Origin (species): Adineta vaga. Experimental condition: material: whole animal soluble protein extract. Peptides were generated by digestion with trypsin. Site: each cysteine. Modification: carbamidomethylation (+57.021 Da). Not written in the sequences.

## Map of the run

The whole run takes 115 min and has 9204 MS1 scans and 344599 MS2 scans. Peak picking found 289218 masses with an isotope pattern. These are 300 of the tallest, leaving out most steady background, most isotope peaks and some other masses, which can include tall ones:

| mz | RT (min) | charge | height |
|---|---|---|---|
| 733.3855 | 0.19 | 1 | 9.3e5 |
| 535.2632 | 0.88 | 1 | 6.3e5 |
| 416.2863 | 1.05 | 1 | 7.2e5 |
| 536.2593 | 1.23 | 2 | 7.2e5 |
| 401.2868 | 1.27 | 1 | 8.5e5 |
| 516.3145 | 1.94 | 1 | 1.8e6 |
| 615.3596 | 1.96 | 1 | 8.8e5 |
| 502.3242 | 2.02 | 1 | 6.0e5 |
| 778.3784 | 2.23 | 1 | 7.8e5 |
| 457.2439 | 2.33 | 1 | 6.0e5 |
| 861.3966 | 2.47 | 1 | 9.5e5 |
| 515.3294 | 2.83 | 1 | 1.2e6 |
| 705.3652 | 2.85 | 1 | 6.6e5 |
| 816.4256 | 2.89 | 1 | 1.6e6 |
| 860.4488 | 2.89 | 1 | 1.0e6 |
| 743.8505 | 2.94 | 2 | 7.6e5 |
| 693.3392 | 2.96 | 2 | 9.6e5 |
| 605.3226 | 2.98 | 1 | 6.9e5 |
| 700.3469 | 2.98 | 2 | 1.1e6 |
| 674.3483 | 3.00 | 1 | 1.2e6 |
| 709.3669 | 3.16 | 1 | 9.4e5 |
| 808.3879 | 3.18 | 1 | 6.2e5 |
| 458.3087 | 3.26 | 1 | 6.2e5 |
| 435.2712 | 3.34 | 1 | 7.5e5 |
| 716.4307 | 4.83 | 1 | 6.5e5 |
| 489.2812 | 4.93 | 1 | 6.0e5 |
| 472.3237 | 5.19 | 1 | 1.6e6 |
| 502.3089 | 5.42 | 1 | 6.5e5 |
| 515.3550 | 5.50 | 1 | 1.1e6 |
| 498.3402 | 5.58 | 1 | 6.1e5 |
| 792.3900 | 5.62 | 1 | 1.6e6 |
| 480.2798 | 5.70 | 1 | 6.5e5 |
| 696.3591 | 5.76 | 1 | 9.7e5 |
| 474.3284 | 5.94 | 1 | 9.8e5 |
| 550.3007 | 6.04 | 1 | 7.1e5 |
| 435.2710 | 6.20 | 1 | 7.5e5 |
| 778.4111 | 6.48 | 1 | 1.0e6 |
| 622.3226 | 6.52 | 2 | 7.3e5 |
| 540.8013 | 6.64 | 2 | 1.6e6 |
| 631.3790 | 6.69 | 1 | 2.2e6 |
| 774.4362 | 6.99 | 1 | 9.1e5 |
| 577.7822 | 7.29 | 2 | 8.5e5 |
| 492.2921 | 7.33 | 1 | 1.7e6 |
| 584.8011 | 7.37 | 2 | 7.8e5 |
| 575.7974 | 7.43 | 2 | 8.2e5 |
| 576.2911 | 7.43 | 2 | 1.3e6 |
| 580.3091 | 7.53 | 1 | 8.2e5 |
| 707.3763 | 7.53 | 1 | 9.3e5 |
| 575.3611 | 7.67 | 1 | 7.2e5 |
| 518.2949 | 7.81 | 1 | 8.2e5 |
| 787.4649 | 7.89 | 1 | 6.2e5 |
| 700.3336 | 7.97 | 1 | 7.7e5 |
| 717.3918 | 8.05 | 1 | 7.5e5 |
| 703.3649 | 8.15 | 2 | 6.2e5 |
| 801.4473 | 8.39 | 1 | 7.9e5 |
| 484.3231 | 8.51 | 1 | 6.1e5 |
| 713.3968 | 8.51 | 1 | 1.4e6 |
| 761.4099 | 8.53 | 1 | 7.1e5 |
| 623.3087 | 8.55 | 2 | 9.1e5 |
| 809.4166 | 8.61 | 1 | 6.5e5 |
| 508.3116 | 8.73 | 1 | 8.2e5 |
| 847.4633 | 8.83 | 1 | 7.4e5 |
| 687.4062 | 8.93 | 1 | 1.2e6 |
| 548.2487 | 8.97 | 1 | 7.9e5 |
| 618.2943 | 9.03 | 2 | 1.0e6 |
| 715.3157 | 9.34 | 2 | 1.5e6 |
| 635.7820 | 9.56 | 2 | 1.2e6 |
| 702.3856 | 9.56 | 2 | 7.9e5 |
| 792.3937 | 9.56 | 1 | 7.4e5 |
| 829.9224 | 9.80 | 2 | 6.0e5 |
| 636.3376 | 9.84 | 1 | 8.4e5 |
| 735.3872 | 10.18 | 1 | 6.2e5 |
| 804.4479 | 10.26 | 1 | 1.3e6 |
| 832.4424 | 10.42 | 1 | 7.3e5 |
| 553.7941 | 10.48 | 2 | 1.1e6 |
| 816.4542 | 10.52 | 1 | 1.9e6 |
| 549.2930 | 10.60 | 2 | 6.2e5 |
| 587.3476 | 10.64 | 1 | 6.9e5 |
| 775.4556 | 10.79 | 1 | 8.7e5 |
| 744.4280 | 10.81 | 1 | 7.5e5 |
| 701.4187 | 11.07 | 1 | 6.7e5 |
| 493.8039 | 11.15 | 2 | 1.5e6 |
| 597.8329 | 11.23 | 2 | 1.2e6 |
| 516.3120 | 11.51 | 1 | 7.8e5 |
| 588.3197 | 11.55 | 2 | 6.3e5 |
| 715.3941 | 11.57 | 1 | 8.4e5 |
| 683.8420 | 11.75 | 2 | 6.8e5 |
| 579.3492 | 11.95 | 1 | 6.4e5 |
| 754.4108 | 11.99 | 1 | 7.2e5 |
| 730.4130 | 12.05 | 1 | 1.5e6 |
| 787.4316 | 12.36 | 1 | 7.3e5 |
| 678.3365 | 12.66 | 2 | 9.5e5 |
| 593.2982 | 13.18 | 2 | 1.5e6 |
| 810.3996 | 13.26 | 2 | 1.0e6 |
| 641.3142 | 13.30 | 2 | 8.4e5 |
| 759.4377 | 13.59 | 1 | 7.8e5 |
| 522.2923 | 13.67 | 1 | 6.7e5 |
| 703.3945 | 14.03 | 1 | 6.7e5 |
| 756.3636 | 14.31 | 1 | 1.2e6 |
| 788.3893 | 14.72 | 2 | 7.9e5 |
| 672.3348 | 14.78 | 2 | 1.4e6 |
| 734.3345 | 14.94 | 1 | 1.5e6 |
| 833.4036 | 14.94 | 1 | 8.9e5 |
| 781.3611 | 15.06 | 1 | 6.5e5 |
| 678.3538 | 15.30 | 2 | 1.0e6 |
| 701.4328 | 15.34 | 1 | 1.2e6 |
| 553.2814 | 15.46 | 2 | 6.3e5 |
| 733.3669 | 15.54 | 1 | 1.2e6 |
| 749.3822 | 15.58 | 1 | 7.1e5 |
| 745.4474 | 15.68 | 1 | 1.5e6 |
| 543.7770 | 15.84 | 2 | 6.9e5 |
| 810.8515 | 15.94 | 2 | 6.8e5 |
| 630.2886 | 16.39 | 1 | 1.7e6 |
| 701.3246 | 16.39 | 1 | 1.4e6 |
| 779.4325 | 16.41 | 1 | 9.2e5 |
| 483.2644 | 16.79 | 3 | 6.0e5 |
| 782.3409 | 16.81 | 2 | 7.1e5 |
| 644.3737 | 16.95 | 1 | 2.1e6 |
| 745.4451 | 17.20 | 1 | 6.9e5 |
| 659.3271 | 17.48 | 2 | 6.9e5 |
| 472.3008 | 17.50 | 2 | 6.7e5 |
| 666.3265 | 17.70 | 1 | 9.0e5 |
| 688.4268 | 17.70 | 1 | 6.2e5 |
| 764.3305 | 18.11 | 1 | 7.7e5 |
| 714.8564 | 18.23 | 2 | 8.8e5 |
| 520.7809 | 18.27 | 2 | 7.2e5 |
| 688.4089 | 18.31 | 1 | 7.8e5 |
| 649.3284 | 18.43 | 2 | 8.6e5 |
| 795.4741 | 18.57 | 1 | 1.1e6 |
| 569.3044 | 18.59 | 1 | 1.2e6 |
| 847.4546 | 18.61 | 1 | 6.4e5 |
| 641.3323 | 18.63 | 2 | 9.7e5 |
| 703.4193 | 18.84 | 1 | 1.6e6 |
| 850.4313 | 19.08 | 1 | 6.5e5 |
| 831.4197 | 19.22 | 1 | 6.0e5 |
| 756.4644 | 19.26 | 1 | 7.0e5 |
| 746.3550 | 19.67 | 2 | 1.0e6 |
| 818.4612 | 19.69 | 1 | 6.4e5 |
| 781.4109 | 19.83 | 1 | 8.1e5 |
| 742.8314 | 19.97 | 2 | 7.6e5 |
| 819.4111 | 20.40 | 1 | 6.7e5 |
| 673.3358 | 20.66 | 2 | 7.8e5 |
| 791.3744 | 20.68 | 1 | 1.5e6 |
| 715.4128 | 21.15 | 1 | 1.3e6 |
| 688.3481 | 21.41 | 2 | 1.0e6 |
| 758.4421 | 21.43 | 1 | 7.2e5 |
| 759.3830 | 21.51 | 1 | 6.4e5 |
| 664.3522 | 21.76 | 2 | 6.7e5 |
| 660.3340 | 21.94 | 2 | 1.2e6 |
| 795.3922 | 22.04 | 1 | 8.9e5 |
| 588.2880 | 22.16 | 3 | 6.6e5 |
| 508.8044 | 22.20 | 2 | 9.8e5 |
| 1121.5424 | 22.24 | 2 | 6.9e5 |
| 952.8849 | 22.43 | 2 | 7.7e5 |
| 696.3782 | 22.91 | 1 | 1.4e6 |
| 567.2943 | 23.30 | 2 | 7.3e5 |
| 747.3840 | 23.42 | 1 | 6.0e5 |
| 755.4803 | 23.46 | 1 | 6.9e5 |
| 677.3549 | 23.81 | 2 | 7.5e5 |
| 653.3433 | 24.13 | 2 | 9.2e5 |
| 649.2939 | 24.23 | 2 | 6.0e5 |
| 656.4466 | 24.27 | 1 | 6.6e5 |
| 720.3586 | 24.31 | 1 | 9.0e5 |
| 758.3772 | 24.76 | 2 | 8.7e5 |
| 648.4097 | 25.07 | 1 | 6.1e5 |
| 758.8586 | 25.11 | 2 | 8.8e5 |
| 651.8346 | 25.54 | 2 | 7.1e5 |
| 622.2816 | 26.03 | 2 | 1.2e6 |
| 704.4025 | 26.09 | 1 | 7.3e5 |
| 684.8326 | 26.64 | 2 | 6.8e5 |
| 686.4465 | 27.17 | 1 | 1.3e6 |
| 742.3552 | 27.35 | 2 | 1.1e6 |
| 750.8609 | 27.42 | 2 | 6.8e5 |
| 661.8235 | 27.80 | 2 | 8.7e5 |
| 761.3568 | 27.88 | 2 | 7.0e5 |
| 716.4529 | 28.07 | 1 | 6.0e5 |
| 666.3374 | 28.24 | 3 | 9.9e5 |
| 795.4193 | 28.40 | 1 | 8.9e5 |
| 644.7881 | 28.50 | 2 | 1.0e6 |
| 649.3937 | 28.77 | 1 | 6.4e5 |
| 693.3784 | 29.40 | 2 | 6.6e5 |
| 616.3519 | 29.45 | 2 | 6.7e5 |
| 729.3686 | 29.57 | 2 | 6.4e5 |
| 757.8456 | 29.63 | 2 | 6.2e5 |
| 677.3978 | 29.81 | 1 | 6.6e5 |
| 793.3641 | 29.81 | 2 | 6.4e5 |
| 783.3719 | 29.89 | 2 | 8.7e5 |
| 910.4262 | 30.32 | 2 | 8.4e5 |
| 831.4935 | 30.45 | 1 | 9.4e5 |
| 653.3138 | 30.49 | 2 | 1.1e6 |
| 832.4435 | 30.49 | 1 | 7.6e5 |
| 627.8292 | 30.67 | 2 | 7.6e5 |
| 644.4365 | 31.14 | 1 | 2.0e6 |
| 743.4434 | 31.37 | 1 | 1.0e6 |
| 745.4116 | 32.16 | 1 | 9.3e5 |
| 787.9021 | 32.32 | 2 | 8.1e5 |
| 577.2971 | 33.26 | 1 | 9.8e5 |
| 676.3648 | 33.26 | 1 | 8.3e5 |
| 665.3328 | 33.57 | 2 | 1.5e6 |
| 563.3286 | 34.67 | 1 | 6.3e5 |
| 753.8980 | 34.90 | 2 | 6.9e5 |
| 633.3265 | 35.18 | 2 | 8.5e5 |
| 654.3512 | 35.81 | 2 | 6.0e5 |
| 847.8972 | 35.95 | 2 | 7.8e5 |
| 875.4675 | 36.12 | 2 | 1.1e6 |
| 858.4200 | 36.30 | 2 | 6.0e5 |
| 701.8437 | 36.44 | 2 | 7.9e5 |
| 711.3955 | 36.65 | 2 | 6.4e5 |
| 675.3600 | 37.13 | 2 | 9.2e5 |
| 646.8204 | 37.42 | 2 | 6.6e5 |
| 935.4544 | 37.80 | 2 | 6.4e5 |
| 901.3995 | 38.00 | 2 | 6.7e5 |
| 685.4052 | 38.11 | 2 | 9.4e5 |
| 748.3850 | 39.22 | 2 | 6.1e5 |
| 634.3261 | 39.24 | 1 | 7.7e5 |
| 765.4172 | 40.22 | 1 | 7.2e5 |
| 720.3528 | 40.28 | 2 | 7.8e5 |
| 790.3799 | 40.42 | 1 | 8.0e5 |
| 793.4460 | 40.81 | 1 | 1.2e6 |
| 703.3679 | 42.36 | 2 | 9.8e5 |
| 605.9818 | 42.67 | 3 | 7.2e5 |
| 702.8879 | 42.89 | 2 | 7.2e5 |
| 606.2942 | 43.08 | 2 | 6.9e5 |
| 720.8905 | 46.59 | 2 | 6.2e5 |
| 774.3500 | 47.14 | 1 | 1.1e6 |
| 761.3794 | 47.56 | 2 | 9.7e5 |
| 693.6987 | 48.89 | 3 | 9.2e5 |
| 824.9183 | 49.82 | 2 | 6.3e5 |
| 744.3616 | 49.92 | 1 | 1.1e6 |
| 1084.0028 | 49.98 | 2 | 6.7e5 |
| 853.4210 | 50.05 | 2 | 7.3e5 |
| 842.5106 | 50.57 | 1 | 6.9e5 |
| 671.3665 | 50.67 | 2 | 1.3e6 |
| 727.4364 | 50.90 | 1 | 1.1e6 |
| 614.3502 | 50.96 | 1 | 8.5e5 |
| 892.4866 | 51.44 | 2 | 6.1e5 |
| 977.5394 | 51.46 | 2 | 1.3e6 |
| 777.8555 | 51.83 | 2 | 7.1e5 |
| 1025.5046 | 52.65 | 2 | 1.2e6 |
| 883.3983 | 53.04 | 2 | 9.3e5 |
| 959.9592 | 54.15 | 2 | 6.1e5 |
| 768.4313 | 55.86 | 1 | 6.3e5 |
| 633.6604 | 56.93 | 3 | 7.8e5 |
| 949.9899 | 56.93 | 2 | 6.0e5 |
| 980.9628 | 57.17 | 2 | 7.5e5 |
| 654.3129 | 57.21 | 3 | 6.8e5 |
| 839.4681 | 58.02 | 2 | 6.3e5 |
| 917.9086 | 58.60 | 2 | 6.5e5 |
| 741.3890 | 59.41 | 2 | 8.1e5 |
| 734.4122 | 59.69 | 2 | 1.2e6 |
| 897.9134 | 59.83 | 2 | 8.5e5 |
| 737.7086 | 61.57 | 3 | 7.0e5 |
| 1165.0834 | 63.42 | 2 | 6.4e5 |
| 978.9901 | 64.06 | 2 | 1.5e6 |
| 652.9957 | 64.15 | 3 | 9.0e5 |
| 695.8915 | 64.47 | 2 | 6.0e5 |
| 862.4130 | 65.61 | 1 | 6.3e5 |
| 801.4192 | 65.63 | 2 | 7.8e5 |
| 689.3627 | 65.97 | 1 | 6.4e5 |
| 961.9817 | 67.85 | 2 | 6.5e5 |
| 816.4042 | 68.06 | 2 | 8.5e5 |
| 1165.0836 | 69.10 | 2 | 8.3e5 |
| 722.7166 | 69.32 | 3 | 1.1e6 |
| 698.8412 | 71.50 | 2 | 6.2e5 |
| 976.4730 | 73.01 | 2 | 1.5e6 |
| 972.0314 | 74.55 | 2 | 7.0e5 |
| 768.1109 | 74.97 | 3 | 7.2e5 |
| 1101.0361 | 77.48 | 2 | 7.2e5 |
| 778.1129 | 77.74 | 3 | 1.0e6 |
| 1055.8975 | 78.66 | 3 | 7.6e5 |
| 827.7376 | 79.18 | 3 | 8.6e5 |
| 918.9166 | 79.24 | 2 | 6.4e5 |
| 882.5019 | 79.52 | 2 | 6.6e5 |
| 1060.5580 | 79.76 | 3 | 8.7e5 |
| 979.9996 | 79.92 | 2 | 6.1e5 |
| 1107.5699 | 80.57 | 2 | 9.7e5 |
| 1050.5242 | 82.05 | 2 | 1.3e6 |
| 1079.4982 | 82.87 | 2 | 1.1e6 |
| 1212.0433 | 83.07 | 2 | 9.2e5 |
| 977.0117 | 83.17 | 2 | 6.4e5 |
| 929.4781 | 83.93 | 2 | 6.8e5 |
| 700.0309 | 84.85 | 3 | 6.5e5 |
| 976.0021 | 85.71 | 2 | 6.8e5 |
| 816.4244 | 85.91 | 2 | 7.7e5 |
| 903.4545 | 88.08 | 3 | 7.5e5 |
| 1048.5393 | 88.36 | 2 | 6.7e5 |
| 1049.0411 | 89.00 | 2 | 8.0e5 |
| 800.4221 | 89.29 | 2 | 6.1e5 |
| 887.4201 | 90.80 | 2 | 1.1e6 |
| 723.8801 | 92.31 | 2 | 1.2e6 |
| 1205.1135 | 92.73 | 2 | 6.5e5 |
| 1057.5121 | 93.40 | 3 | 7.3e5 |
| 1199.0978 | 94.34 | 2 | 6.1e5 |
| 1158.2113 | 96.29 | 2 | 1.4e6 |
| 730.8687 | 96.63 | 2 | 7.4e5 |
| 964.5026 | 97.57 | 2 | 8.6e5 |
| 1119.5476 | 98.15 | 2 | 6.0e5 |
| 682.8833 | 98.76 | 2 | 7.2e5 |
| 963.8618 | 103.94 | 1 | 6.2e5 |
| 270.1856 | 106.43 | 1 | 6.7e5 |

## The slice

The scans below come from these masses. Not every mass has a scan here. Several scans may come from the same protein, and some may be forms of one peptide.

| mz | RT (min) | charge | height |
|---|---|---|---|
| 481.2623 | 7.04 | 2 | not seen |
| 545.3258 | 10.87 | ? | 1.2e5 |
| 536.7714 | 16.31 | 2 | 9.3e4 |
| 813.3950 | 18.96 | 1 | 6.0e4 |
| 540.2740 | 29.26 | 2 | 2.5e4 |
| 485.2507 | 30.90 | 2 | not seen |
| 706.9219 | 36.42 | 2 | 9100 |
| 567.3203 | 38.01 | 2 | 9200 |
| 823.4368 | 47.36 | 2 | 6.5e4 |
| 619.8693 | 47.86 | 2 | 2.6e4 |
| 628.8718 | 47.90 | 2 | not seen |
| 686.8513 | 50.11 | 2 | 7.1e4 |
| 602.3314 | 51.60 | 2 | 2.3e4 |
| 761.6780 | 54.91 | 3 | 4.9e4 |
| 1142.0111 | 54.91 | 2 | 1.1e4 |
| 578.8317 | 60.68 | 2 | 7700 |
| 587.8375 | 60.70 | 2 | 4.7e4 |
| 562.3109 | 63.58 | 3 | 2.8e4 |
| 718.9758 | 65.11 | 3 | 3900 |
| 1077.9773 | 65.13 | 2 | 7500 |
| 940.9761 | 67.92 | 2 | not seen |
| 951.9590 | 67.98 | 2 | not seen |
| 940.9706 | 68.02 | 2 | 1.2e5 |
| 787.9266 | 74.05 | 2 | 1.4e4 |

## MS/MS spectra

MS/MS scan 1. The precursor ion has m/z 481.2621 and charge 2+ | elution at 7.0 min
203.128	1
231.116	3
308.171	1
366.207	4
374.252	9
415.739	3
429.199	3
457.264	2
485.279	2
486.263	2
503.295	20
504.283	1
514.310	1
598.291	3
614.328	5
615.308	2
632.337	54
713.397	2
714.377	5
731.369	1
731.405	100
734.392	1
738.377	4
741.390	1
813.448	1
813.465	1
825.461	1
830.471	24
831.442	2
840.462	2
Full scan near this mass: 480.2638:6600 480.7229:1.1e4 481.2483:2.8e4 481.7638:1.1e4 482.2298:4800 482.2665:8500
Annotated peaks: 374.252 y3 +AKR, 503.295 y4 +E, 632.337 y5 +E, 731.405 y6 +V, 366.207 y6(2+), 830.471 y7 +V, 415.739 y7(2+), 231.116 b2 +MV, 485.279 y4-H2O, 486.263 y4-NH3, 614.328 y5-H2O, 615.308 y5-NH3, 713.397 y6-H2O, 714.377 y6-NH3, 813.448 y7-NH3, 429.199 internal VEEA
Proposed sequence: MVVEEAKR 99%

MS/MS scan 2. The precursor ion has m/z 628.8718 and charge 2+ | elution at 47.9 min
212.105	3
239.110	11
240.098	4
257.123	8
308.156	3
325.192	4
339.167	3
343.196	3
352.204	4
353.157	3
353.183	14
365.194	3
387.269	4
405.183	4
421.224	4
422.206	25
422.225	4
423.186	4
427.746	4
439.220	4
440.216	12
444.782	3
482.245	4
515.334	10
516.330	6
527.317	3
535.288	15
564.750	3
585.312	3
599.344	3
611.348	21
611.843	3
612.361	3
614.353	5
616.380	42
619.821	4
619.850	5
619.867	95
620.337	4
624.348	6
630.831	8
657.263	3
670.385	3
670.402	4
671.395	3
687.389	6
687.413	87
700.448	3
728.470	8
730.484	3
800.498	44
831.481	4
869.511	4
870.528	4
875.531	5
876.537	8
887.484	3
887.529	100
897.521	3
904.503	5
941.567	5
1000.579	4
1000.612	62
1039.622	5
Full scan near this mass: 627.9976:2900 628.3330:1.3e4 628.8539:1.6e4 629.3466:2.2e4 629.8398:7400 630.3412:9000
Annotated peaks: 387.269 y3 +LVR, 515.334 y4 +Q, 616.380 y5 +T, 687.413 y6 +A, 800.498 y7 +L, 887.529 y8 +S, 1000.612 y9 +I, 257.123 b2 +QQ, 599.344 y5-NH3, 670.385 y6-NH3, 869.511 y8-H2O, 239.110 b2-H2O, 240.098 b2-NH3, 353.183 b3-NH3, 440.216 b4-NH3, 619.867 p-H2O(2+), 343.196 internal TQL
Proposed sequence: QQISLATQLVR 99%

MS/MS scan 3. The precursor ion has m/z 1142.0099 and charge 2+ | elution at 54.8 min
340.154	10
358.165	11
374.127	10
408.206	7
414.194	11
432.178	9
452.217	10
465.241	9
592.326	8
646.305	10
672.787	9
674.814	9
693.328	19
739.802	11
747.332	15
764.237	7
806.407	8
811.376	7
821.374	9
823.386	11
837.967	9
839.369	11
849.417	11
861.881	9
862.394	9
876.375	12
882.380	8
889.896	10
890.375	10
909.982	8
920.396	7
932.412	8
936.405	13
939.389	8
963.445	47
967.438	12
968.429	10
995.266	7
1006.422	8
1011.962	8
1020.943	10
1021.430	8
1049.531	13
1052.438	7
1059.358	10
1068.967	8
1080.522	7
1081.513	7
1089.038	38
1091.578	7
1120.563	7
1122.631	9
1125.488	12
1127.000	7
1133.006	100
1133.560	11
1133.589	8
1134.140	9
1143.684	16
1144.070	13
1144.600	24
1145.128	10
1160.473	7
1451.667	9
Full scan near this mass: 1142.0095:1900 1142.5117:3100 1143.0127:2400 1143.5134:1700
Annotated peaks: 693.328 y5, 806.407 y6 +I, 889.896 y15(2+), 963.445 y16(2+) +F, 1020.943 y17(2+) +D, 358.165 b3 +ELD, 821.374 b8, 936.405 b9 +D, 1068.967 b18(2+), 1011.962 y17-H2O(2+), 340.154 b3-H2O, 1133.006 p-H2O(2+)
Proposed sequence: ELDFGTTGDHMLCIEECKK 90%

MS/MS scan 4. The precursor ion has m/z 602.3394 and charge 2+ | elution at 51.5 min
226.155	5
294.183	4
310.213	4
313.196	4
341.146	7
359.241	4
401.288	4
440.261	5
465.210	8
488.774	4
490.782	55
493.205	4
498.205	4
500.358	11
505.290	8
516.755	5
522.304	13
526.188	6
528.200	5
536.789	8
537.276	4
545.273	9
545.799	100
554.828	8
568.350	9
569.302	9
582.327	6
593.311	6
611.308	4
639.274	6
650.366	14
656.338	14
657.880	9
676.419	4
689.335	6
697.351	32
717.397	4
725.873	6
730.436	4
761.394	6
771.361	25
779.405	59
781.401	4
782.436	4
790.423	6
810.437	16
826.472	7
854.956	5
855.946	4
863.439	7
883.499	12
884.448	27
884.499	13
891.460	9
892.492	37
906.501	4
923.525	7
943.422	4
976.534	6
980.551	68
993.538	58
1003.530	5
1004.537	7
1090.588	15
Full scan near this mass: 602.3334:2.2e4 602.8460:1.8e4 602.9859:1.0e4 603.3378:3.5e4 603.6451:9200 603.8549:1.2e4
Annotated peaks: 359.241 y3 +AIR, 522.304 y4 +Y, 650.366 y5 +Q, 779.405 y6 +E, 892.492 y7 +I, 993.538 y8 +T, 1090.588 y9 +P, 545.799 y9(2+), 761.394 y6-H2O, 536.789 y9-H2O(2+), 294.183 b3-H2O
Proposed sequence: IPTIEQYAIR 99%

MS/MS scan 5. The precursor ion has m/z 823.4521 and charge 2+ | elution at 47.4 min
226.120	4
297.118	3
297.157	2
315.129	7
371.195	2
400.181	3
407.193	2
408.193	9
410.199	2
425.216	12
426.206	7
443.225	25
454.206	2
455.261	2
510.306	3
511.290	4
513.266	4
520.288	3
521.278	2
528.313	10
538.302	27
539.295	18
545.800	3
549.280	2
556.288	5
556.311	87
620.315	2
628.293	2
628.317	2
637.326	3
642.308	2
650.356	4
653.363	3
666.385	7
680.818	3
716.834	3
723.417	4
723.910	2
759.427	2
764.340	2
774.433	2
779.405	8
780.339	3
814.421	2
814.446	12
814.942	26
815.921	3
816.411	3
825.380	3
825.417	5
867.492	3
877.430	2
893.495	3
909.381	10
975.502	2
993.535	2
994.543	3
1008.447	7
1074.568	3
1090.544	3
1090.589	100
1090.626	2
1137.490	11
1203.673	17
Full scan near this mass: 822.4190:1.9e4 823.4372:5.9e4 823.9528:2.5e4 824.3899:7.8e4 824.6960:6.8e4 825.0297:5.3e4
Compared with scan 4, the neutral mass is about 442.23 Da heavier. The peaks in common include that scan's y5, y6, y8, y9 and y9(2+).
Annotated peaks: 650.356 y5, 779.405 y6 +E, 993.535 y8 +TI, 1090.589 y9 +P, 545.800 y9(2+), 1203.673 y10 +I, 666.385 y11(2+) +K, 723.417 y12(2+) +N, 315.129 b3 +EAN, 443.225 b4 +K, 556.311 b5 +I, 653.363 b6 +P, 867.492 b8 +TI, 297.118 b3-H2O, 425.216 b4-H2O, 538.302 b5-H2O, 528.313 a5, 814.446 p-H2O(2+), 814.942 p-NH3(2+), 371.195 internal IEQ, 994.543 y8 M+1
Proposed sequence: EANKIPTIEQYAIR 99%

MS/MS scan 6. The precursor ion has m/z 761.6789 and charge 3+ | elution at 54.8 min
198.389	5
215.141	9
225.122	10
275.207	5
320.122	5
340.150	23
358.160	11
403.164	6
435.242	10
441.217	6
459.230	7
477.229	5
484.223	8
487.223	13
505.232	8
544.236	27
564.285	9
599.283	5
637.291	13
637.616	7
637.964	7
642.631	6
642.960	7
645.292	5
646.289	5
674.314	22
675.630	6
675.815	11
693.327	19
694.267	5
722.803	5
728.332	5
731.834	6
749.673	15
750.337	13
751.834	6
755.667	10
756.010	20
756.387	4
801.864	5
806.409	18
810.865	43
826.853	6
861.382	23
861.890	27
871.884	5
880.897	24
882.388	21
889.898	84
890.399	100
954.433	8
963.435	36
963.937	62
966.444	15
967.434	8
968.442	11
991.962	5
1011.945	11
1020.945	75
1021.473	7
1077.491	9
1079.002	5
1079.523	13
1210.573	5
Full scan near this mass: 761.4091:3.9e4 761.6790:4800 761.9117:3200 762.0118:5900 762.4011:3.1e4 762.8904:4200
Same neutral mass as scan 3, at another charge and at about the same time. The peaks in common include scan 3's b3, y5, y6, y15(2+), y16(2+) and y17(2+).
Annotated peaks: 275.207 y2 +KK, 435.242 y3 +C, 564.285 y4 +E, 693.327 y5 +E, 806.409 y6 +I, 966.444 y7 +C, 1079.523 y8 +L, 1210.573 y9 +M, 674.314 y10(2+) +H, 731.834 y11(2+) +D, 810.865 y13(2+) +TG, 861.382 y14(2+) +T, 889.898 y15(2+) +G, 963.435 y16(2+) +F, 1020.945 y17(2+) +D, 1077.491 y18(2+) +L, 358.160 b3 +ELD, 505.232 b4 +F, 751.834 y12-NH3(2+), 801.864 y13-H2O(2+), 880.897 y15-H2O(2+), 954.433 y16-H2O(2+), 1011.945 y17-H2O(2+), 225.122 b2-H2O, 340.150 b3-H2O, 487.223 b4-H2O, 544.236 b5-H2O, 645.292 b6-H2O, 215.141 a2, 755.667 p-H2O(3+), 756.010 p-NH3(3+), 320.122 internal DFG, 403.164 internal CIE, 861.890 y14(2+) M+1, 890.399 y15(2+) M+1, 963.937 y16(2+) M+1
Proposed sequence: ELDFGTTGDHMLCIEECKK 99%

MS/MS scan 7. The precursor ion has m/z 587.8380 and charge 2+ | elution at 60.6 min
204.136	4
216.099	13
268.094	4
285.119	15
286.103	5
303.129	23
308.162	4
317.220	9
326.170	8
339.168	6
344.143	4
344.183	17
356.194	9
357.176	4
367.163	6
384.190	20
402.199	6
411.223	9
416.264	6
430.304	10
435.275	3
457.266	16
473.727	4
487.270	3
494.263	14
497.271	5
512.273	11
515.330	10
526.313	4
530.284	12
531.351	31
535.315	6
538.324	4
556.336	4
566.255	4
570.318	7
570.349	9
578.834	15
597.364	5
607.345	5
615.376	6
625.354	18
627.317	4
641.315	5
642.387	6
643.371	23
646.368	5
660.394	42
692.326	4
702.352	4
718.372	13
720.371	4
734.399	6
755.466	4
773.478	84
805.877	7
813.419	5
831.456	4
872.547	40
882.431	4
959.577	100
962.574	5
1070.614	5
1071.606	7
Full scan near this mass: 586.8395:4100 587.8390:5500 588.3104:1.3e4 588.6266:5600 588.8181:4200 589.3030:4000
Annotated peaks: 204.136 y2 +GK, 317.220 y3 +I, 430.304 y4 +L, 531.351 y5 +T, 660.394 y6 +E, 773.478 y7 +I, 872.547 y8 +V, 959.577 y9 +S, 216.099 b2 +SQ, 303.129 b3 +S, 402.199 b4 +V, 642.387 y6-H2O, 643.371 y6-NH3, 755.466 y7-H2O, 1070.614 y10-NH3, 535.315 y10-H2O(2+), 285.119 b3-H2O, 286.103 b3-NH3, 384.190 b4-H2O, 497.271 b5-H2O, 578.834 p-H2O(2+), 326.170 internal IET-H2O, 344.183 internal IET, 457.266 internal IETL
Proposed sequence: SQSVIETLIGK 99%

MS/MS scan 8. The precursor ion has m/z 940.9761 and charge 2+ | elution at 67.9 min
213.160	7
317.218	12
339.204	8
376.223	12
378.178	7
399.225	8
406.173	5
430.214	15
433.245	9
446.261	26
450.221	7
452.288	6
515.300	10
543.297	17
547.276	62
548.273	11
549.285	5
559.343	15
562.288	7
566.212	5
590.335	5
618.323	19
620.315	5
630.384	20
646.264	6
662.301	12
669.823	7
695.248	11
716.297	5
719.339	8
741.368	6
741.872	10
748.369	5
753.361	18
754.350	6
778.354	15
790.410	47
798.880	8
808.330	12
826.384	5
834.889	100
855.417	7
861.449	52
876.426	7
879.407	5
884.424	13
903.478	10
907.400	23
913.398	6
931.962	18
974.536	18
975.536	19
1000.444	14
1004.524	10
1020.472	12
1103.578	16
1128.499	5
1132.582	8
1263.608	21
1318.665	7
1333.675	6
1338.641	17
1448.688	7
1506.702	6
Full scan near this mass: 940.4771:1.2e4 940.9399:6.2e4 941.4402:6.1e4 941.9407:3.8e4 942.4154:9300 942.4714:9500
Annotated peaks: 317.218 y3 +VAK, 446.261 y4 +E, 559.343 y5 +I, 630.384 y6 +A, 790.410 y7 +C, 861.449 y8 +A, 974.536 y9 +I, 1103.578 y10 +E, 1263.608 y11 +C, 1448.688 y14 +GGA, 753.361 y15(2+) +G, 834.889 y16(2+) +Y, 884.424 y17(2+) +V, 213.160 b2 +IV, 376.223 b3 +Y, 433.245 b4 +G, 618.323 b7 +GGA, 778.354 b8 +C, 907.400 b9 +E, 1020.472 b10 +I, 826.384 y16-NH3(2+), 879.407 a9, 931.962 p-H2O(2+), 975.536 y9 M+1
Proposed sequence: IVYGGGACEIACAIEVAK 90%
Apparently also in the isolation window: GIIDYWQTIKDPTSDK, charge 2, m/z 940.48; its peaks: 399.225 b4, 450.221 y4, 547.276 y5, 562.288 b5, 662.301 y6, 748.369 b6, 876.426 b7, 903.478 y8, 1004.524 y9, 1132.582 y10, 1318.665 y11, 1333.675 b11

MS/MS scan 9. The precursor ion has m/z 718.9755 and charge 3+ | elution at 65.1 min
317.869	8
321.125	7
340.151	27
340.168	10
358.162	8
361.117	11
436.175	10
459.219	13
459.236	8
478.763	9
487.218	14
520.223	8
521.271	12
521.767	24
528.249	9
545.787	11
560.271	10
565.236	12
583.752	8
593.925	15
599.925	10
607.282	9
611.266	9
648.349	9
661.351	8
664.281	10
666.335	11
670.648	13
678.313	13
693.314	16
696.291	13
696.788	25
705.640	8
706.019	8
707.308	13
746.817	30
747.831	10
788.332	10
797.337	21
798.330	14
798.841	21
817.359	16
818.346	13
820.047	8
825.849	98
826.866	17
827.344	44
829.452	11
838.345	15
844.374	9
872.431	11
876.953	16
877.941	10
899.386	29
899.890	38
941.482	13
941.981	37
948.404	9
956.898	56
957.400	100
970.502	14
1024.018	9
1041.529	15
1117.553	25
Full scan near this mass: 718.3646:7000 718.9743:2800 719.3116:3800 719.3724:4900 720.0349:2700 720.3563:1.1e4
Against scan 3, this peptide measures about 128.10 Da lighter. Recurring here: scan 3's b3. Shifted by that mass, divided by the ion's charge: that scan's y6 to 678.313 (y5 here), y15(2+) to 825.849 (y14(2+) here), y16(2+) to 899.386 (y15(2+) here), y17(2+) to 956.898 (y16(2+) here).
Annotated peaks: 678.313 y5, 838.345 y6 +C, 696.291 y11(2+), 746.817 y12(2+) +T, 797.337 y13(2+) +T, 825.849 y14(2+) +G, 899.386 y15(2+) +F, 599.925 y15(3+), 956.898 y16(2+) +D, 358.162 b3 +ELD, 788.332 y13-H2O(2+), 340.151 b3-H2O, 487.218 b4-H2O, 899.890 y15(2+) M+1, 957.400 y16(2+) M+1
Proposed sequence: ELDFGTTGDHMLCIEECK 99%

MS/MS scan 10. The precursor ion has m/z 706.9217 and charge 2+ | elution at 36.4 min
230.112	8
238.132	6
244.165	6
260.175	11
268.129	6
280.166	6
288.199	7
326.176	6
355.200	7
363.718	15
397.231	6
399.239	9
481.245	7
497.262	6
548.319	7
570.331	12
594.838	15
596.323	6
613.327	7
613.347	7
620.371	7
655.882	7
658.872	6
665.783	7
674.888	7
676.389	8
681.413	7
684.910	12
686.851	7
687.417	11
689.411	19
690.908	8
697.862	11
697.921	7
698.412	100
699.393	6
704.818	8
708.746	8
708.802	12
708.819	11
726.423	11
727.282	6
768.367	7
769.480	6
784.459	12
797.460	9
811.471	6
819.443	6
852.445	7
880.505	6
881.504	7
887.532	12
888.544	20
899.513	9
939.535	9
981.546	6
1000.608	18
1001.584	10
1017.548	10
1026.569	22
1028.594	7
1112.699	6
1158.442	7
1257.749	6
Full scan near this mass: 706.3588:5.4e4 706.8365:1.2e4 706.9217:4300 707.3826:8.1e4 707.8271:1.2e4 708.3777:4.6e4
Relative to scan 2, the neutral mass is about 156.10 Da heavier. Recurring here: that scan's y6, y8 and y9.
Annotated peaks: 687.417 y6, 887.532 y8 +SL, 1000.608 y9 +I, 613.347 b5, 726.423 b6 +L, 363.718 b6(2+), 797.460 b7 +A, 399.239 b7(2+), 1026.569 b9 +TQ, 570.331 b10(2+) +L, 596.323 b5-NH3, 355.200 b6-NH3(2+), 880.505 b8-H2O, 697.921 p-H2O(2+), 698.412 p-NH3(2+)
Proposed sequence: RQQISLATQLVR 99%

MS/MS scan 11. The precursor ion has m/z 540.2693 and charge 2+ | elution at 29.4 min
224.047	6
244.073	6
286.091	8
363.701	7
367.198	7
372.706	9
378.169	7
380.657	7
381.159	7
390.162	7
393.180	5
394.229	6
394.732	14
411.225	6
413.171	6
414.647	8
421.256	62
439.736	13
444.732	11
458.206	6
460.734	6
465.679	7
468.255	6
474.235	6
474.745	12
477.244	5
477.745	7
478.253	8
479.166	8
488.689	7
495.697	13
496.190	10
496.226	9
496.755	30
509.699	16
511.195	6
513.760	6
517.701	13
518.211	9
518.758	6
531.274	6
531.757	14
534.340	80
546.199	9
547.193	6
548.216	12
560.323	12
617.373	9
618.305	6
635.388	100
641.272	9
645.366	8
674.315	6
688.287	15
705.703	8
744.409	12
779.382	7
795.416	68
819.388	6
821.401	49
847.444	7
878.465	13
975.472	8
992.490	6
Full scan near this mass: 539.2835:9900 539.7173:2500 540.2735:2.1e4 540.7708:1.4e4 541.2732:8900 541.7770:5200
Annotated peaks: 421.256 y3 +FVR, 534.340 y4 +I, 635.388 y5 +T, 795.416 y6 +C, 878.465 y7 +T[Dehydrated], 439.736 y7(2+), 992.490 y8 +N, 496.755 y8(2+), 546.199 b5, 617.373 y5-H2O, 975.472 y8-NH3, 641.272 b6-H2O, 531.274 p-H2O(2+), 531.757 p-NH3(2+), 244.073 internal T[Dehydrated]C, 458.206 internal T[Dehydrated]CTI
Proposed sequence: SNT[Dehydrated]CTIFVR 90%

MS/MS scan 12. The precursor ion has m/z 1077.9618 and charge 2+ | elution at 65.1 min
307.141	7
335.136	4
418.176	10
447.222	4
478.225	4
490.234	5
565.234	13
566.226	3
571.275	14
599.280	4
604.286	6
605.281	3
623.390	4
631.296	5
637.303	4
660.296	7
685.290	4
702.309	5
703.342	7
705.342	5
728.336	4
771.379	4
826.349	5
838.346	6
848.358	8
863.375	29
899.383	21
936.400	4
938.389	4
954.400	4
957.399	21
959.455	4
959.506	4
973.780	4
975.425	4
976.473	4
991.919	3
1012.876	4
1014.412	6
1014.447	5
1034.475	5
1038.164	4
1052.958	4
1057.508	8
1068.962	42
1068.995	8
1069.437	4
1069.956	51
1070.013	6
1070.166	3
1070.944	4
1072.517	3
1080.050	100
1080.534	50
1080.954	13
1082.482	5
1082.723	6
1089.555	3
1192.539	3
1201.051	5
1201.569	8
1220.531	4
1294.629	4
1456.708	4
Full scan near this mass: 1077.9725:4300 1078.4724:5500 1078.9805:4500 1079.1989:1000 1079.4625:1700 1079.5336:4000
Relative to scan 3, the neutral mass is about 128.10 Da lighter. The peaks in common include that scan's b9. Shifted by that mass, divided by the ion's charge: scan 3's y5 to 565.234 (y4 here), y16(2+) to 899.383 (y15(2+) here).
Annotated peaks: 307.141 y2 +CK, 565.234 y4 +EE, 838.346 y6 +CI, 1082.482 y8 +ML, 899.383 y15(2+), 936.400 b9, 418.176 y3-H2O, 660.296 y5-H2O, 1068.962 p-H2O(2+), 1069.437 p-NH3(2+)
Proposed sequence: ELDFGTTGDHMLCIEECK 90%

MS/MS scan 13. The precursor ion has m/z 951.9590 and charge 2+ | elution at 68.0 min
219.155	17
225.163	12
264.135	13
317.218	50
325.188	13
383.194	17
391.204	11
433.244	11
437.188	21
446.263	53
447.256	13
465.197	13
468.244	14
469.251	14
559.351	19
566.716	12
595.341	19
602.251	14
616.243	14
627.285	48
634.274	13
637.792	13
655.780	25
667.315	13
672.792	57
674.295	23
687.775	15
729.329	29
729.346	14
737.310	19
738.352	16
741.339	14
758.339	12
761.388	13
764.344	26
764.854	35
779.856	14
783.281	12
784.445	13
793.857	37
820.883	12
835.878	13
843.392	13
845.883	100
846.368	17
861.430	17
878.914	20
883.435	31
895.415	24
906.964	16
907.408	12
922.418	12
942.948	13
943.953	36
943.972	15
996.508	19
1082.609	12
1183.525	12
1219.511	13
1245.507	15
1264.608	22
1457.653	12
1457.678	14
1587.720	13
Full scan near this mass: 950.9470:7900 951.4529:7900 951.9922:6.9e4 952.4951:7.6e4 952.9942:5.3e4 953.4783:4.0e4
Annotated peaks: -
Proposed sequence: not identified

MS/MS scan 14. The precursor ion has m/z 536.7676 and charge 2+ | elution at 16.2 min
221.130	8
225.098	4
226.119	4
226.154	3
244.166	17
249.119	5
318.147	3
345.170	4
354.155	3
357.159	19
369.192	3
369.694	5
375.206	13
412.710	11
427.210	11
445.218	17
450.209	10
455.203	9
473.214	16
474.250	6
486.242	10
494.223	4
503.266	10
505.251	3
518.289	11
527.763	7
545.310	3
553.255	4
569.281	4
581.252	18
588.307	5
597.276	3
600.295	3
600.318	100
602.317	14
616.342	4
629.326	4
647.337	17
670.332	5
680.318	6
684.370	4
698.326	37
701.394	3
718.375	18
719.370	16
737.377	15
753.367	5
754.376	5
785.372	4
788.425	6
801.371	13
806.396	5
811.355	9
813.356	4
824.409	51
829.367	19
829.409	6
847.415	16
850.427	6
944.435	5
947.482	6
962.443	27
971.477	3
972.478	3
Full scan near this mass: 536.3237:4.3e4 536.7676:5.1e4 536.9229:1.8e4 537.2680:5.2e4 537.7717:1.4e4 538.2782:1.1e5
Annotated peaks: 244.166 y2 +PK, 375.206 y3 +M, 503.266 y4 +Q, 600.318 y5 +P, 737.377 y6 +H, 369.192 y6(2+), 824.409 y7 +S, 412.710 y7(2+), 971.477 y8 +F, 486.242 y8(2+), 473.214 b4, 698.326 b6 +PQ, 829.367 b7 +M, 226.154 y2-H2O, 806.396 y7-H2O, 318.147 b3-H2O, 455.203 b4-H2O, 680.318 b6-H2O, 811.355 b7-H2O, 221.130 a2, 445.218 a4, 670.332 a6, 801.371 a7, 527.763 p-H2O(2+), 225.098 internal SH, 226.119 internal PQ, 357.159 internal PQM, 450.209 internal SHPQ, 972.478 y8 M+1
Proposed sequence: TFSHPQMPK 99%

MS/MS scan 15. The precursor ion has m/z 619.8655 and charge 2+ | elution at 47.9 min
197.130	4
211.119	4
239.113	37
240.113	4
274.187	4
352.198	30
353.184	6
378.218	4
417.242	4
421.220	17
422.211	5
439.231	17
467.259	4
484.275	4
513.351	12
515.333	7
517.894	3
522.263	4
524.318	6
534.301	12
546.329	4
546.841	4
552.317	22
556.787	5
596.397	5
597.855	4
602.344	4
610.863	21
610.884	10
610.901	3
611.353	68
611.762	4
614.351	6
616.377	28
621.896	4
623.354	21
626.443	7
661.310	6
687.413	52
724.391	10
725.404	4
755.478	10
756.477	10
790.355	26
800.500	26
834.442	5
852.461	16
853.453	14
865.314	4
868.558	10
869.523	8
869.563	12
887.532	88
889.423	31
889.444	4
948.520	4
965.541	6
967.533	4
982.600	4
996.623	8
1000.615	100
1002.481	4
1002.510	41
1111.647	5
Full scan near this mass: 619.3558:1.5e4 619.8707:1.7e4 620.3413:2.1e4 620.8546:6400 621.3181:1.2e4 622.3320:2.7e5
Annotated peaks: -
Proposed sequence: no peptide assigned

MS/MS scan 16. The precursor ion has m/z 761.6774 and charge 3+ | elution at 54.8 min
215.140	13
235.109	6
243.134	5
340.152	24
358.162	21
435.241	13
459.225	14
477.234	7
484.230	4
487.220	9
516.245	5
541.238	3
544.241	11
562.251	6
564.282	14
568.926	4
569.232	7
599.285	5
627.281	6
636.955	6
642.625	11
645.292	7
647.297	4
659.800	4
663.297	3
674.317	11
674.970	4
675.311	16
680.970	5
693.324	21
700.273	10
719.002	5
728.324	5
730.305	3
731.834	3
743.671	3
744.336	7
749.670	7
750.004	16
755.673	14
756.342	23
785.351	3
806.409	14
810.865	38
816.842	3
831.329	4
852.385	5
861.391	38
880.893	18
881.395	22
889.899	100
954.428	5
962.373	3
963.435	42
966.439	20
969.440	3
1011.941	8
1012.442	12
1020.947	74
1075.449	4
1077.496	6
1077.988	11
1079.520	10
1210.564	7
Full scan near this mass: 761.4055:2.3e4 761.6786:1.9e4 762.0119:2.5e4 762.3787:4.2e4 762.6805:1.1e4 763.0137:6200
Same precursor as scan 6 and at about the same time. Recurring here: that scan's y10(2+), y11(2+), y13(2+), y14(2+), y15(2+), y16(2+), y17(2+) and y18(2+).
Annotated peaks: 435.241 y3 +CKK, 564.282 y4 +E, 693.324 y5 +E, 806.409 y6 +I, 966.439 y7 +C, 1079.520 y8 +L, 1210.564 y9 +M, 674.317 y10(2+) +H, 731.834 y11(2+) +D, 810.865 y13(2+) +TG, 861.391 y14(2+) +T, 889.899 y15(2+) +G, 963.435 y16(2+) +F, 642.625 y16(3+), 1020.947 y17(2+) +D, 680.970 y17(3+), 1077.496 y18(2+) +L, 243.134 b2 +EL, 358.162 b3 +D, 562.251 b5 +FG, 663.297 b6 +T, 675.311 y5-H2O, 852.385 y14-H2O(2+), 880.893 y15-H2O(2+), 954.428 y16-H2O(2+), 1011.941 y17-H2O(2+), 1012.442 y17-NH3(2+), 340.152 b3-H2O, 487.220 b4-H2O, 544.241 b5-H2O, 645.292 b6-H2O, 730.305 b13-H2O(2+), 215.140 a2, 755.673 p-H2O(3+), 881.395 y15-H2O(2+) M+1
Proposed sequence: ELDFGTTGDHMLCIEECKK 99%

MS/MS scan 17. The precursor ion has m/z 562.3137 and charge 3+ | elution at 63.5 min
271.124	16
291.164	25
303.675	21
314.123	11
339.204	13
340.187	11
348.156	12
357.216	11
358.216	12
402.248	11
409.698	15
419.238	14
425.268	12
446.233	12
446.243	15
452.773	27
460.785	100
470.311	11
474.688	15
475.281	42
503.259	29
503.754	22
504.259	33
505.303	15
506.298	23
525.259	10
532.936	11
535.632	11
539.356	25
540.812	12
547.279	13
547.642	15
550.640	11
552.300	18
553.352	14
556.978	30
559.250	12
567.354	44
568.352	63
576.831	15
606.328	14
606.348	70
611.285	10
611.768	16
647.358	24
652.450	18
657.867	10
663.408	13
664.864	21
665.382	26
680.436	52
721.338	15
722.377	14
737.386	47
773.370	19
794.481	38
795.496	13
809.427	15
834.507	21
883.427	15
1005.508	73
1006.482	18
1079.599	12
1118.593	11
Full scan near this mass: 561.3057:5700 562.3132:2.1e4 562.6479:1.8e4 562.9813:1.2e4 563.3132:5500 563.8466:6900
Annotated peaks: 291.164 y3 +GSK, 505.303 y5 +TL, 606.348 y6 +T, 303.675 y6(2+), 737.386 y7 +M, 446.233 y9(2+) +T[Dehydrated]A, 1005.508 y10 +N, 503.259 y10(2+), 1118.593 y11 +I, 664.864 y13(2+) +PL, 722.377 y14(2+) +D, 357.216 b3 +KLD, 567.354 b5 +PL, 680.436 b6 +I, 794.481 b7 +N, 1079.599 b10 +T[Dehydrated]AM, 339.204 b3-H2O, 340.187 b3-NH3, 663.408 b6-NH3, 539.356 a5
Proposed sequence: KLDPLINT[Dehydrated]AMTTLGSK 90%

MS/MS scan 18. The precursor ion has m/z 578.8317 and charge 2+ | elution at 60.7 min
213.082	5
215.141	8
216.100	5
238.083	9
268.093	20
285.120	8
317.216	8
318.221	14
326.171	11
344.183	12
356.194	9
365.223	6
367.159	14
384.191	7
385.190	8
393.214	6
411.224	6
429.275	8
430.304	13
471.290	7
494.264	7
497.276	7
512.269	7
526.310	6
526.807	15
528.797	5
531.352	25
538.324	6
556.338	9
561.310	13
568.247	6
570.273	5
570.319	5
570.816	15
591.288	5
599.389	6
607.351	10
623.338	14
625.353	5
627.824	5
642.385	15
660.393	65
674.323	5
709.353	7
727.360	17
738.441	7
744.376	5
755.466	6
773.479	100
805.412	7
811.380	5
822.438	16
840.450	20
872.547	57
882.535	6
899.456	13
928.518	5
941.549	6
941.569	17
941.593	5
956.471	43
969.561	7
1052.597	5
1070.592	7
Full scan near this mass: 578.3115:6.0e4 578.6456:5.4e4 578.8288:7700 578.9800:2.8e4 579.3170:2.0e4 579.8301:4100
Compared with scan 7, the neutral mass is about 18.01 Da lighter. The peaks in common include that scan's b2, y3, y4, y5, y6, y7 and y8. Moved by the same mass: scan 7's b3 to 285.120, b4 to 384.191, y9 to 941.569.
Annotated peaks: 317.216 y3 +IGK, 430.304 y4 +L, 531.352 y5 +T, 660.393 y6 +E, 773.479 y7 +I, 872.547 y8 +V, 941.569 y9 +S[Dehydrated], 471.290 y9(2+), 216.100 b2 +SQ, 285.120 b3 +S[Dehydrated], 384.191 b4 +V, 497.276 b5 +I, 727.360 b7 +ET, 840.450 b8 +L, 642.385 y6-H2O, 755.466 y7-H2O, 1052.597 y10-NH3, 526.310 y10-H2O(2+), 526.807 y10-NH3(2+), 268.093 b3-NH3, 367.159 b4-NH3, 709.353 b7-H2O, 822.438 b8-H2O, 356.194 a4, 570.319 p-NH3(2+), 215.141 internal TL, 326.171 internal IET-H2O, 344.183 internal IET, 411.224 internal S[Dehydrated]VIE
Proposed sequence: SQS[Dehydrated]VIETLIGK 90%

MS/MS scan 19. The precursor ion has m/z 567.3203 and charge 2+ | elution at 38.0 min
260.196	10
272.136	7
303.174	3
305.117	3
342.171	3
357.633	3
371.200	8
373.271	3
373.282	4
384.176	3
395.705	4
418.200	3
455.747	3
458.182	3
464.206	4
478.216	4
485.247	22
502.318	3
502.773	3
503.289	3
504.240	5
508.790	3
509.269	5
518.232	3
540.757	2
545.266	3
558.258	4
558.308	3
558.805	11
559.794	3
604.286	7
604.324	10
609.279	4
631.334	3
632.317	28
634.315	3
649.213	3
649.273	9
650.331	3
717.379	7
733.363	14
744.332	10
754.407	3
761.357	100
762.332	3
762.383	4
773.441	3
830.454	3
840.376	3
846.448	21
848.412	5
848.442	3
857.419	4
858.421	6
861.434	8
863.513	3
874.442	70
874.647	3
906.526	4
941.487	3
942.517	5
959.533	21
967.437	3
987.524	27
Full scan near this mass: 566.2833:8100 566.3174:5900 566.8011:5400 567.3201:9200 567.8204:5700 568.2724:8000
Annotated peaks: 260.196 y2 +IK, 373.282 y3 +L, 502.318 y4 +E, 272.136 b2 +RD, 371.200 b3 +V, 485.247 b4 +N, 632.317 b5 +F, 761.357 b6 +E, 874.442 b7 +L, 987.524 b8 +I, 744.332 b6-NH3, 857.419 b7-NH3, 604.324 a5, 733.363 a6, 846.448 a7, 959.533 a8, 558.308 p-H2O(2+), 558.805 p-NH3(2+), 503.289 internal FELI
Proposed sequence: RDVNFELIK 99%

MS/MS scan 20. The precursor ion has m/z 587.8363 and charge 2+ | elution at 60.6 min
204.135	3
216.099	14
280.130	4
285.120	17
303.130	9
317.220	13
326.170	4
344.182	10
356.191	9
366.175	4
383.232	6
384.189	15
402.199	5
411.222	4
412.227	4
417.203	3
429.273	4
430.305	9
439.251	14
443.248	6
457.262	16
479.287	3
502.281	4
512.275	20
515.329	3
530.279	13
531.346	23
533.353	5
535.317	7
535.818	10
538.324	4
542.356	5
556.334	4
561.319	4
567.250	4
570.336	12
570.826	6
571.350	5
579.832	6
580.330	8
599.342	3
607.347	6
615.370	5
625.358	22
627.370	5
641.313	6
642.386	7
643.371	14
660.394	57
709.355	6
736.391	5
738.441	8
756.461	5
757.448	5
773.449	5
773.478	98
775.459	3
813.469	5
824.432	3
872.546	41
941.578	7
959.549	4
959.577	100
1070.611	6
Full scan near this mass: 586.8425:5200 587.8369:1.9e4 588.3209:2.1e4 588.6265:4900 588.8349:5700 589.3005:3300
Same precursor as scan 7 and at about the same time. Shared peaks include that scan's y2, y3, y4, y5, y6, y7, y8 and y9.
Annotated peaks: 204.135 y2 +GK, 317.220 y3 +I, 430.305 y4 +L, 531.346 y5 +T, 660.394 y6 +E, 773.478 y7 +I, 872.546 y8 +V, 959.577 y9 +S, 216.099 b2 +SQ, 303.130 b3 +S, 402.199 b4 +V, 642.386 y6-H2O, 643.371 y6-NH3, 941.578 y9-H2O, 1070.611 y10-NH3, 535.317 y10-H2O(2+), 285.120 b3-H2O, 384.189 b4-H2O, 326.170 internal IET-H2O, 344.182 internal IET, 443.248 internal VIET, 535.818 y10-H2O(2+) M+1
Proposed sequence: SQSVIETLIGK 99%

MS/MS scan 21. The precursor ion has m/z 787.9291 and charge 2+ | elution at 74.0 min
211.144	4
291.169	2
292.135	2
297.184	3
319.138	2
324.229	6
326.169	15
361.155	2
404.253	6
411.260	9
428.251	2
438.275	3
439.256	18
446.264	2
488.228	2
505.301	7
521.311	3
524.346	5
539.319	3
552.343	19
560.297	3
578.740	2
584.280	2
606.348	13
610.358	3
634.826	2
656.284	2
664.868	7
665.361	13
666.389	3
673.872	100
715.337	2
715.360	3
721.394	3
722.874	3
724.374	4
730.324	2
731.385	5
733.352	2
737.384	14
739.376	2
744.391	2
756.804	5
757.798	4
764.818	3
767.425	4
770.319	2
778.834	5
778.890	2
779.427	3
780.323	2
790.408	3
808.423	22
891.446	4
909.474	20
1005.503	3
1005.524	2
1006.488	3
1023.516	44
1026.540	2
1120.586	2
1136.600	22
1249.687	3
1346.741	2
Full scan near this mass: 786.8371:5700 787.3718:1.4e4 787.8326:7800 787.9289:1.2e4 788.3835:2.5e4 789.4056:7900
Relative to scan 17, this peptide measures about 110.08 Da lighter. The peaks in common include scan 17's y3, y5, y6 and y7.
Annotated peaks: 291.169 y3 +GSK, 404.253 y4 +L, 505.301 y5 +T, 606.348 y6 +T, 737.384 y7 +M, 808.423 y8 +A, 909.474 y9 +T, 1023.516 y10 +N, 1136.600 y11 +I, 1249.687 y12 +L, 1346.741 y13 +P, 673.872 y13(2+), 731.385 y14(2+) +D, 326.169 b3 +LDP, 439.256 b4 +L, 552.343 b5 +I, 666.389 b6 +N, 767.425 b7 +T, 790.408 y8-H2O, 1005.503 y10-H2O, 1006.488 y10-NH3, 560.297 y11-NH3(2+), 664.868 y13-H2O(2+), 665.361 y13-NH3(2+), 722.874 y14-NH3(2+), 411.260 a4, 524.346 a5, 211.144 internal PL, 324.229 internal PLI, 438.275 internal PLIN, 539.319 internal PLINT, 610.358 internal PLINTA
Proposed sequence: LDPLINTAMTTLGSK 99%

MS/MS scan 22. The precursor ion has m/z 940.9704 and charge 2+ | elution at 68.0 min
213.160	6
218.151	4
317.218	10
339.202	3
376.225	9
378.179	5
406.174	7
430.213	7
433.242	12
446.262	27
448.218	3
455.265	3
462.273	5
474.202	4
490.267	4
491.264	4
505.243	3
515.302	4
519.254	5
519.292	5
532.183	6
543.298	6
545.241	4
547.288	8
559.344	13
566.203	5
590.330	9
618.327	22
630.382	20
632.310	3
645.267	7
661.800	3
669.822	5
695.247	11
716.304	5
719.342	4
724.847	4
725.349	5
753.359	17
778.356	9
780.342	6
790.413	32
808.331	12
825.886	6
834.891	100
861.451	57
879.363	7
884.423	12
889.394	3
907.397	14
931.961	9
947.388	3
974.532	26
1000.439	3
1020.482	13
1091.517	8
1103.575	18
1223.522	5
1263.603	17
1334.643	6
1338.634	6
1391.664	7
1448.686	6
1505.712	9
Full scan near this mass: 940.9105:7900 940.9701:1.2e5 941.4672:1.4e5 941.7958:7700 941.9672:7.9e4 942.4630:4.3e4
Same precursor as scan 8 and at about the same time. The peaks in common include that scan's y8, y9, y10, y11, y14, y15(2+), y16(2+) and y17(2+).
Annotated peaks: 218.151 y2 +AK, 317.218 y3 +V, 446.262 y4 +E, 559.344 y5 +I, 630.382 y6 +A, 790.413 y7 +C, 861.451 y8 +A, 974.532 y9 +I, 1103.575 y10 +E, 1263.603 y11 +C, 632.310 y11(2+), 1334.643 y12 +A, 1391.664 y13 +G, 1448.686 y14 +G, 724.847 y14(2+), 1505.712 y15 +G, 753.359 y15(2+), 834.891 y16(2+) +Y, 884.423 y17(2+) +V, 213.160 b2 +IV, 376.225 b3 +Y, 433.242 b4 +G, 490.267 b5 +G, 547.288 b6 +G, 618.327 b7 +A, 778.356 b8 +C, 907.397 b9 +E, 1020.482 b10 +I, 1091.517 b11 +A, 825.886 y16-H2O(2+), 889.394 b9-H2O, 462.273 a5, 519.292 a6, 590.330 a7, 931.961 p-H2O(2+), 474.202 internal ACEI, 725.349 y14(2+) M+1
Proposed sequence: IVYGGGACEIACAIEVAK 99%

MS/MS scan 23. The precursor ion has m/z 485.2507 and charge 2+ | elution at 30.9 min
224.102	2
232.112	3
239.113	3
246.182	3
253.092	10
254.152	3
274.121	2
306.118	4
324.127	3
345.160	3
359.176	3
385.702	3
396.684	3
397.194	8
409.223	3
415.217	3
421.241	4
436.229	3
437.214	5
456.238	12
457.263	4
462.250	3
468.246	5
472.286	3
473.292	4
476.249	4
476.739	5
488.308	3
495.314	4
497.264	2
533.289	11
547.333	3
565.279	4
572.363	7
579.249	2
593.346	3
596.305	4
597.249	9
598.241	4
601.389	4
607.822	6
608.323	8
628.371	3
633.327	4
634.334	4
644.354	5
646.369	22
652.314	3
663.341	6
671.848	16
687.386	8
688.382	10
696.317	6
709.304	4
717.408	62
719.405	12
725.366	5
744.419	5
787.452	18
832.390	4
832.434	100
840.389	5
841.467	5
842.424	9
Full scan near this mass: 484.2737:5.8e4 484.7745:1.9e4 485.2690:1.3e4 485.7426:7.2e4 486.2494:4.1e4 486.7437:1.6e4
Annotated peaks: 533.289 y4, 646.369 y5 +L, 717.408 y6 +A, 832.434 y7 +D, 253.092 b2 +HD, 324.127 b3 +A, 437.214 b4 +L, 597.249 b5 +C, 696.317 b6 +V, 306.118 b3-H2O, 409.223 a4, 476.249 p-H2O(2+), 476.739 p-NH3(2+), 274.121 internal LC, 345.160 internal ALC, 359.176 internal CVV
Proposed sequence: HDALCVVR 99%

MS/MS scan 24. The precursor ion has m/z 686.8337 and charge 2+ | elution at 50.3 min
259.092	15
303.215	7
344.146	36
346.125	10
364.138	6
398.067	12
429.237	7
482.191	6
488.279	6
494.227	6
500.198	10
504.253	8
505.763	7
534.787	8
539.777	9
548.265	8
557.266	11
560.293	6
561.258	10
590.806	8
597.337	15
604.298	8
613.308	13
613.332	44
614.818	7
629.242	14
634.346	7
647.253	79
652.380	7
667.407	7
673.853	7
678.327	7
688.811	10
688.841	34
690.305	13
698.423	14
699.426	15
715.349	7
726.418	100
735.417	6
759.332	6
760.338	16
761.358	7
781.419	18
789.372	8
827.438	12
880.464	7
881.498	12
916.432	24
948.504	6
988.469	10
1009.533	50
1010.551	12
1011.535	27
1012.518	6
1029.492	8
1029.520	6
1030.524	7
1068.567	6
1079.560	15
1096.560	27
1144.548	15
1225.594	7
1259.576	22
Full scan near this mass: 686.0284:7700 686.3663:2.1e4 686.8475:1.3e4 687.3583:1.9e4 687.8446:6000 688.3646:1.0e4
Annotated peaks: -
Proposed sequence: no confident match

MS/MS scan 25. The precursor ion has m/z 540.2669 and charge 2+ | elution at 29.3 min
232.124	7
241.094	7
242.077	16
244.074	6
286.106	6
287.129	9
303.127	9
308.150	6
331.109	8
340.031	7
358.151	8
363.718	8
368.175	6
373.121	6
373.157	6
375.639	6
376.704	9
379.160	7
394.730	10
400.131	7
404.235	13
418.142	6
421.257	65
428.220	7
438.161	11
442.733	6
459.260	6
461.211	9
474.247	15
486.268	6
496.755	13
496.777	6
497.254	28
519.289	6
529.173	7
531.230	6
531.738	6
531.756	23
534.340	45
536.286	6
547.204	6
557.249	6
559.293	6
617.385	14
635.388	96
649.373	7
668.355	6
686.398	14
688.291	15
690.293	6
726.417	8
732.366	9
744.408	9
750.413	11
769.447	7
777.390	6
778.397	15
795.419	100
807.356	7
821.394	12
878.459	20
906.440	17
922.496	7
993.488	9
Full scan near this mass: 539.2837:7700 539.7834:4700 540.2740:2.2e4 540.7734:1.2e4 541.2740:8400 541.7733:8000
The same precursor as scan 11 and at about the same time. Shared peaks include scan 11's y3, y4, y5, y6, y7 and y8(2+).
Annotated peaks: 421.257 y3 +FVR, 534.340 y4 +I, 635.388 y5 +T, 795.419 y6 +C, 878.459 y7 +T[Dehydrated], 496.755 y8(2+) +N, 404.235 y3-NH3, 617.385 y5-H2O, 778.397 y6-NH3, 529.173 b5-NH3, 531.756 p-NH3(2+), 244.074 internal T[Dehydrated]C
Proposed sequence: SNT[Dehydrated]CTIFVR 85%; else S[Dehydrated]NTCTIFVR 5%
These differ only in where the modification sits.

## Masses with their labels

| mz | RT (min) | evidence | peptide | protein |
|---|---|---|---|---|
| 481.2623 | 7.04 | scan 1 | MVVEEAKR | T-complex protein 1 subunit epsilon (A0A814R956) |
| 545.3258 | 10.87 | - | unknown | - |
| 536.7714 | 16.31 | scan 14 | TFSHPQMPK | T-complex protein 1 subunit epsilon (A0A814R956) |
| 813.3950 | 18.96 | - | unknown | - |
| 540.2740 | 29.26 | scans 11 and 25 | SNT[Dehydrated]CTIFVR | T-complex protein 1 subunit epsilon (A0A814R956) |
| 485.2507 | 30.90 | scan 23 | HDALCVVR | T-complex protein 1 subunit epsilon (A0A814R956) |
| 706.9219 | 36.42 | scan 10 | RQQISLATQLVR | T-complex protein 1 subunit epsilon (A0A814R956) |
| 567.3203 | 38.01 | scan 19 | RDVNFELIK | T-complex protein 1 subunit epsilon (A0A814R956) |
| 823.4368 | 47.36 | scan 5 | EANKIPTIEQYAIR | T-complex protein 1 subunit epsilon (A0A814R956) |
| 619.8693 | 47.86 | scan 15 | unknown | - |
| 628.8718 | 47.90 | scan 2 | QQISLATQLVR | T-complex protein 1 subunit epsilon (A0A814R956) |
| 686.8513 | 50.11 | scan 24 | unknown | - |
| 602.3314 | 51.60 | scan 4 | IPTIEQYAIR | T-complex protein 1 subunit epsilon (A0A814R956) |
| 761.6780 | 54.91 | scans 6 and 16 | ELDFGTTGDHMLCIEECKK | T-complex protein 1 subunit epsilon (A0A814R956) |
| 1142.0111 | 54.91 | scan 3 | ELDFGTTGDHMLCIEECKK | T-complex protein 1 subunit epsilon (A0A814R956) |
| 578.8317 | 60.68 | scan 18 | SQS[Dehydrated]VIETLIGK | T-complex protein 1 subunit epsilon (A0A814R956) |
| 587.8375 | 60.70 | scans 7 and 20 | SQSVIETLIGK | T-complex protein 1 subunit epsilon (A0A814R956) |
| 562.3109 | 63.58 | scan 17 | KLDPLINT[Dehydrated]AMTTLGSK | T-complex protein 1 subunit epsilon (A0A814R956) |
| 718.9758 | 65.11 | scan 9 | ELDFGTTGDHMLCIEECK | T-complex protein 1 subunit epsilon (A0A814R956) |
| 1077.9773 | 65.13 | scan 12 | ELDFGTTGDHMLCIEECK | T-complex protein 1 subunit epsilon (A0A814R956) |
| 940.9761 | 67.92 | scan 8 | IVYGGGACEIACAIEVAK | T-complex protein 1 subunit epsilon (A0A814R956) |
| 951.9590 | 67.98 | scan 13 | unknown | - |
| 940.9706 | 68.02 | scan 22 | IVYGGGACEIACAIEVAK | T-complex protein 1 subunit epsilon (A0A814R956) |
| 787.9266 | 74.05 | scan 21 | LDPLINTAMTTLGSK | T-complex protein 1 subunit epsilon (A0A814R956) |

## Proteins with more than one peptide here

- Scans 1, 2, 3, 4, 5, 6, 7, 8, 9, 10, 11, 12, 14, 16, 17, 18, 19, 20, 21, 22, 23 and 25: 15 peptides of T-complex protein 1 subunit epsilon (EDS130_LOCUS21470, A0A814R956, Adineta ricciae). These scans cover residues 161-176, 202-210, 233-241, 361-388, 393-400, 403-410, 418-449 and 503-525 of its 541 residues.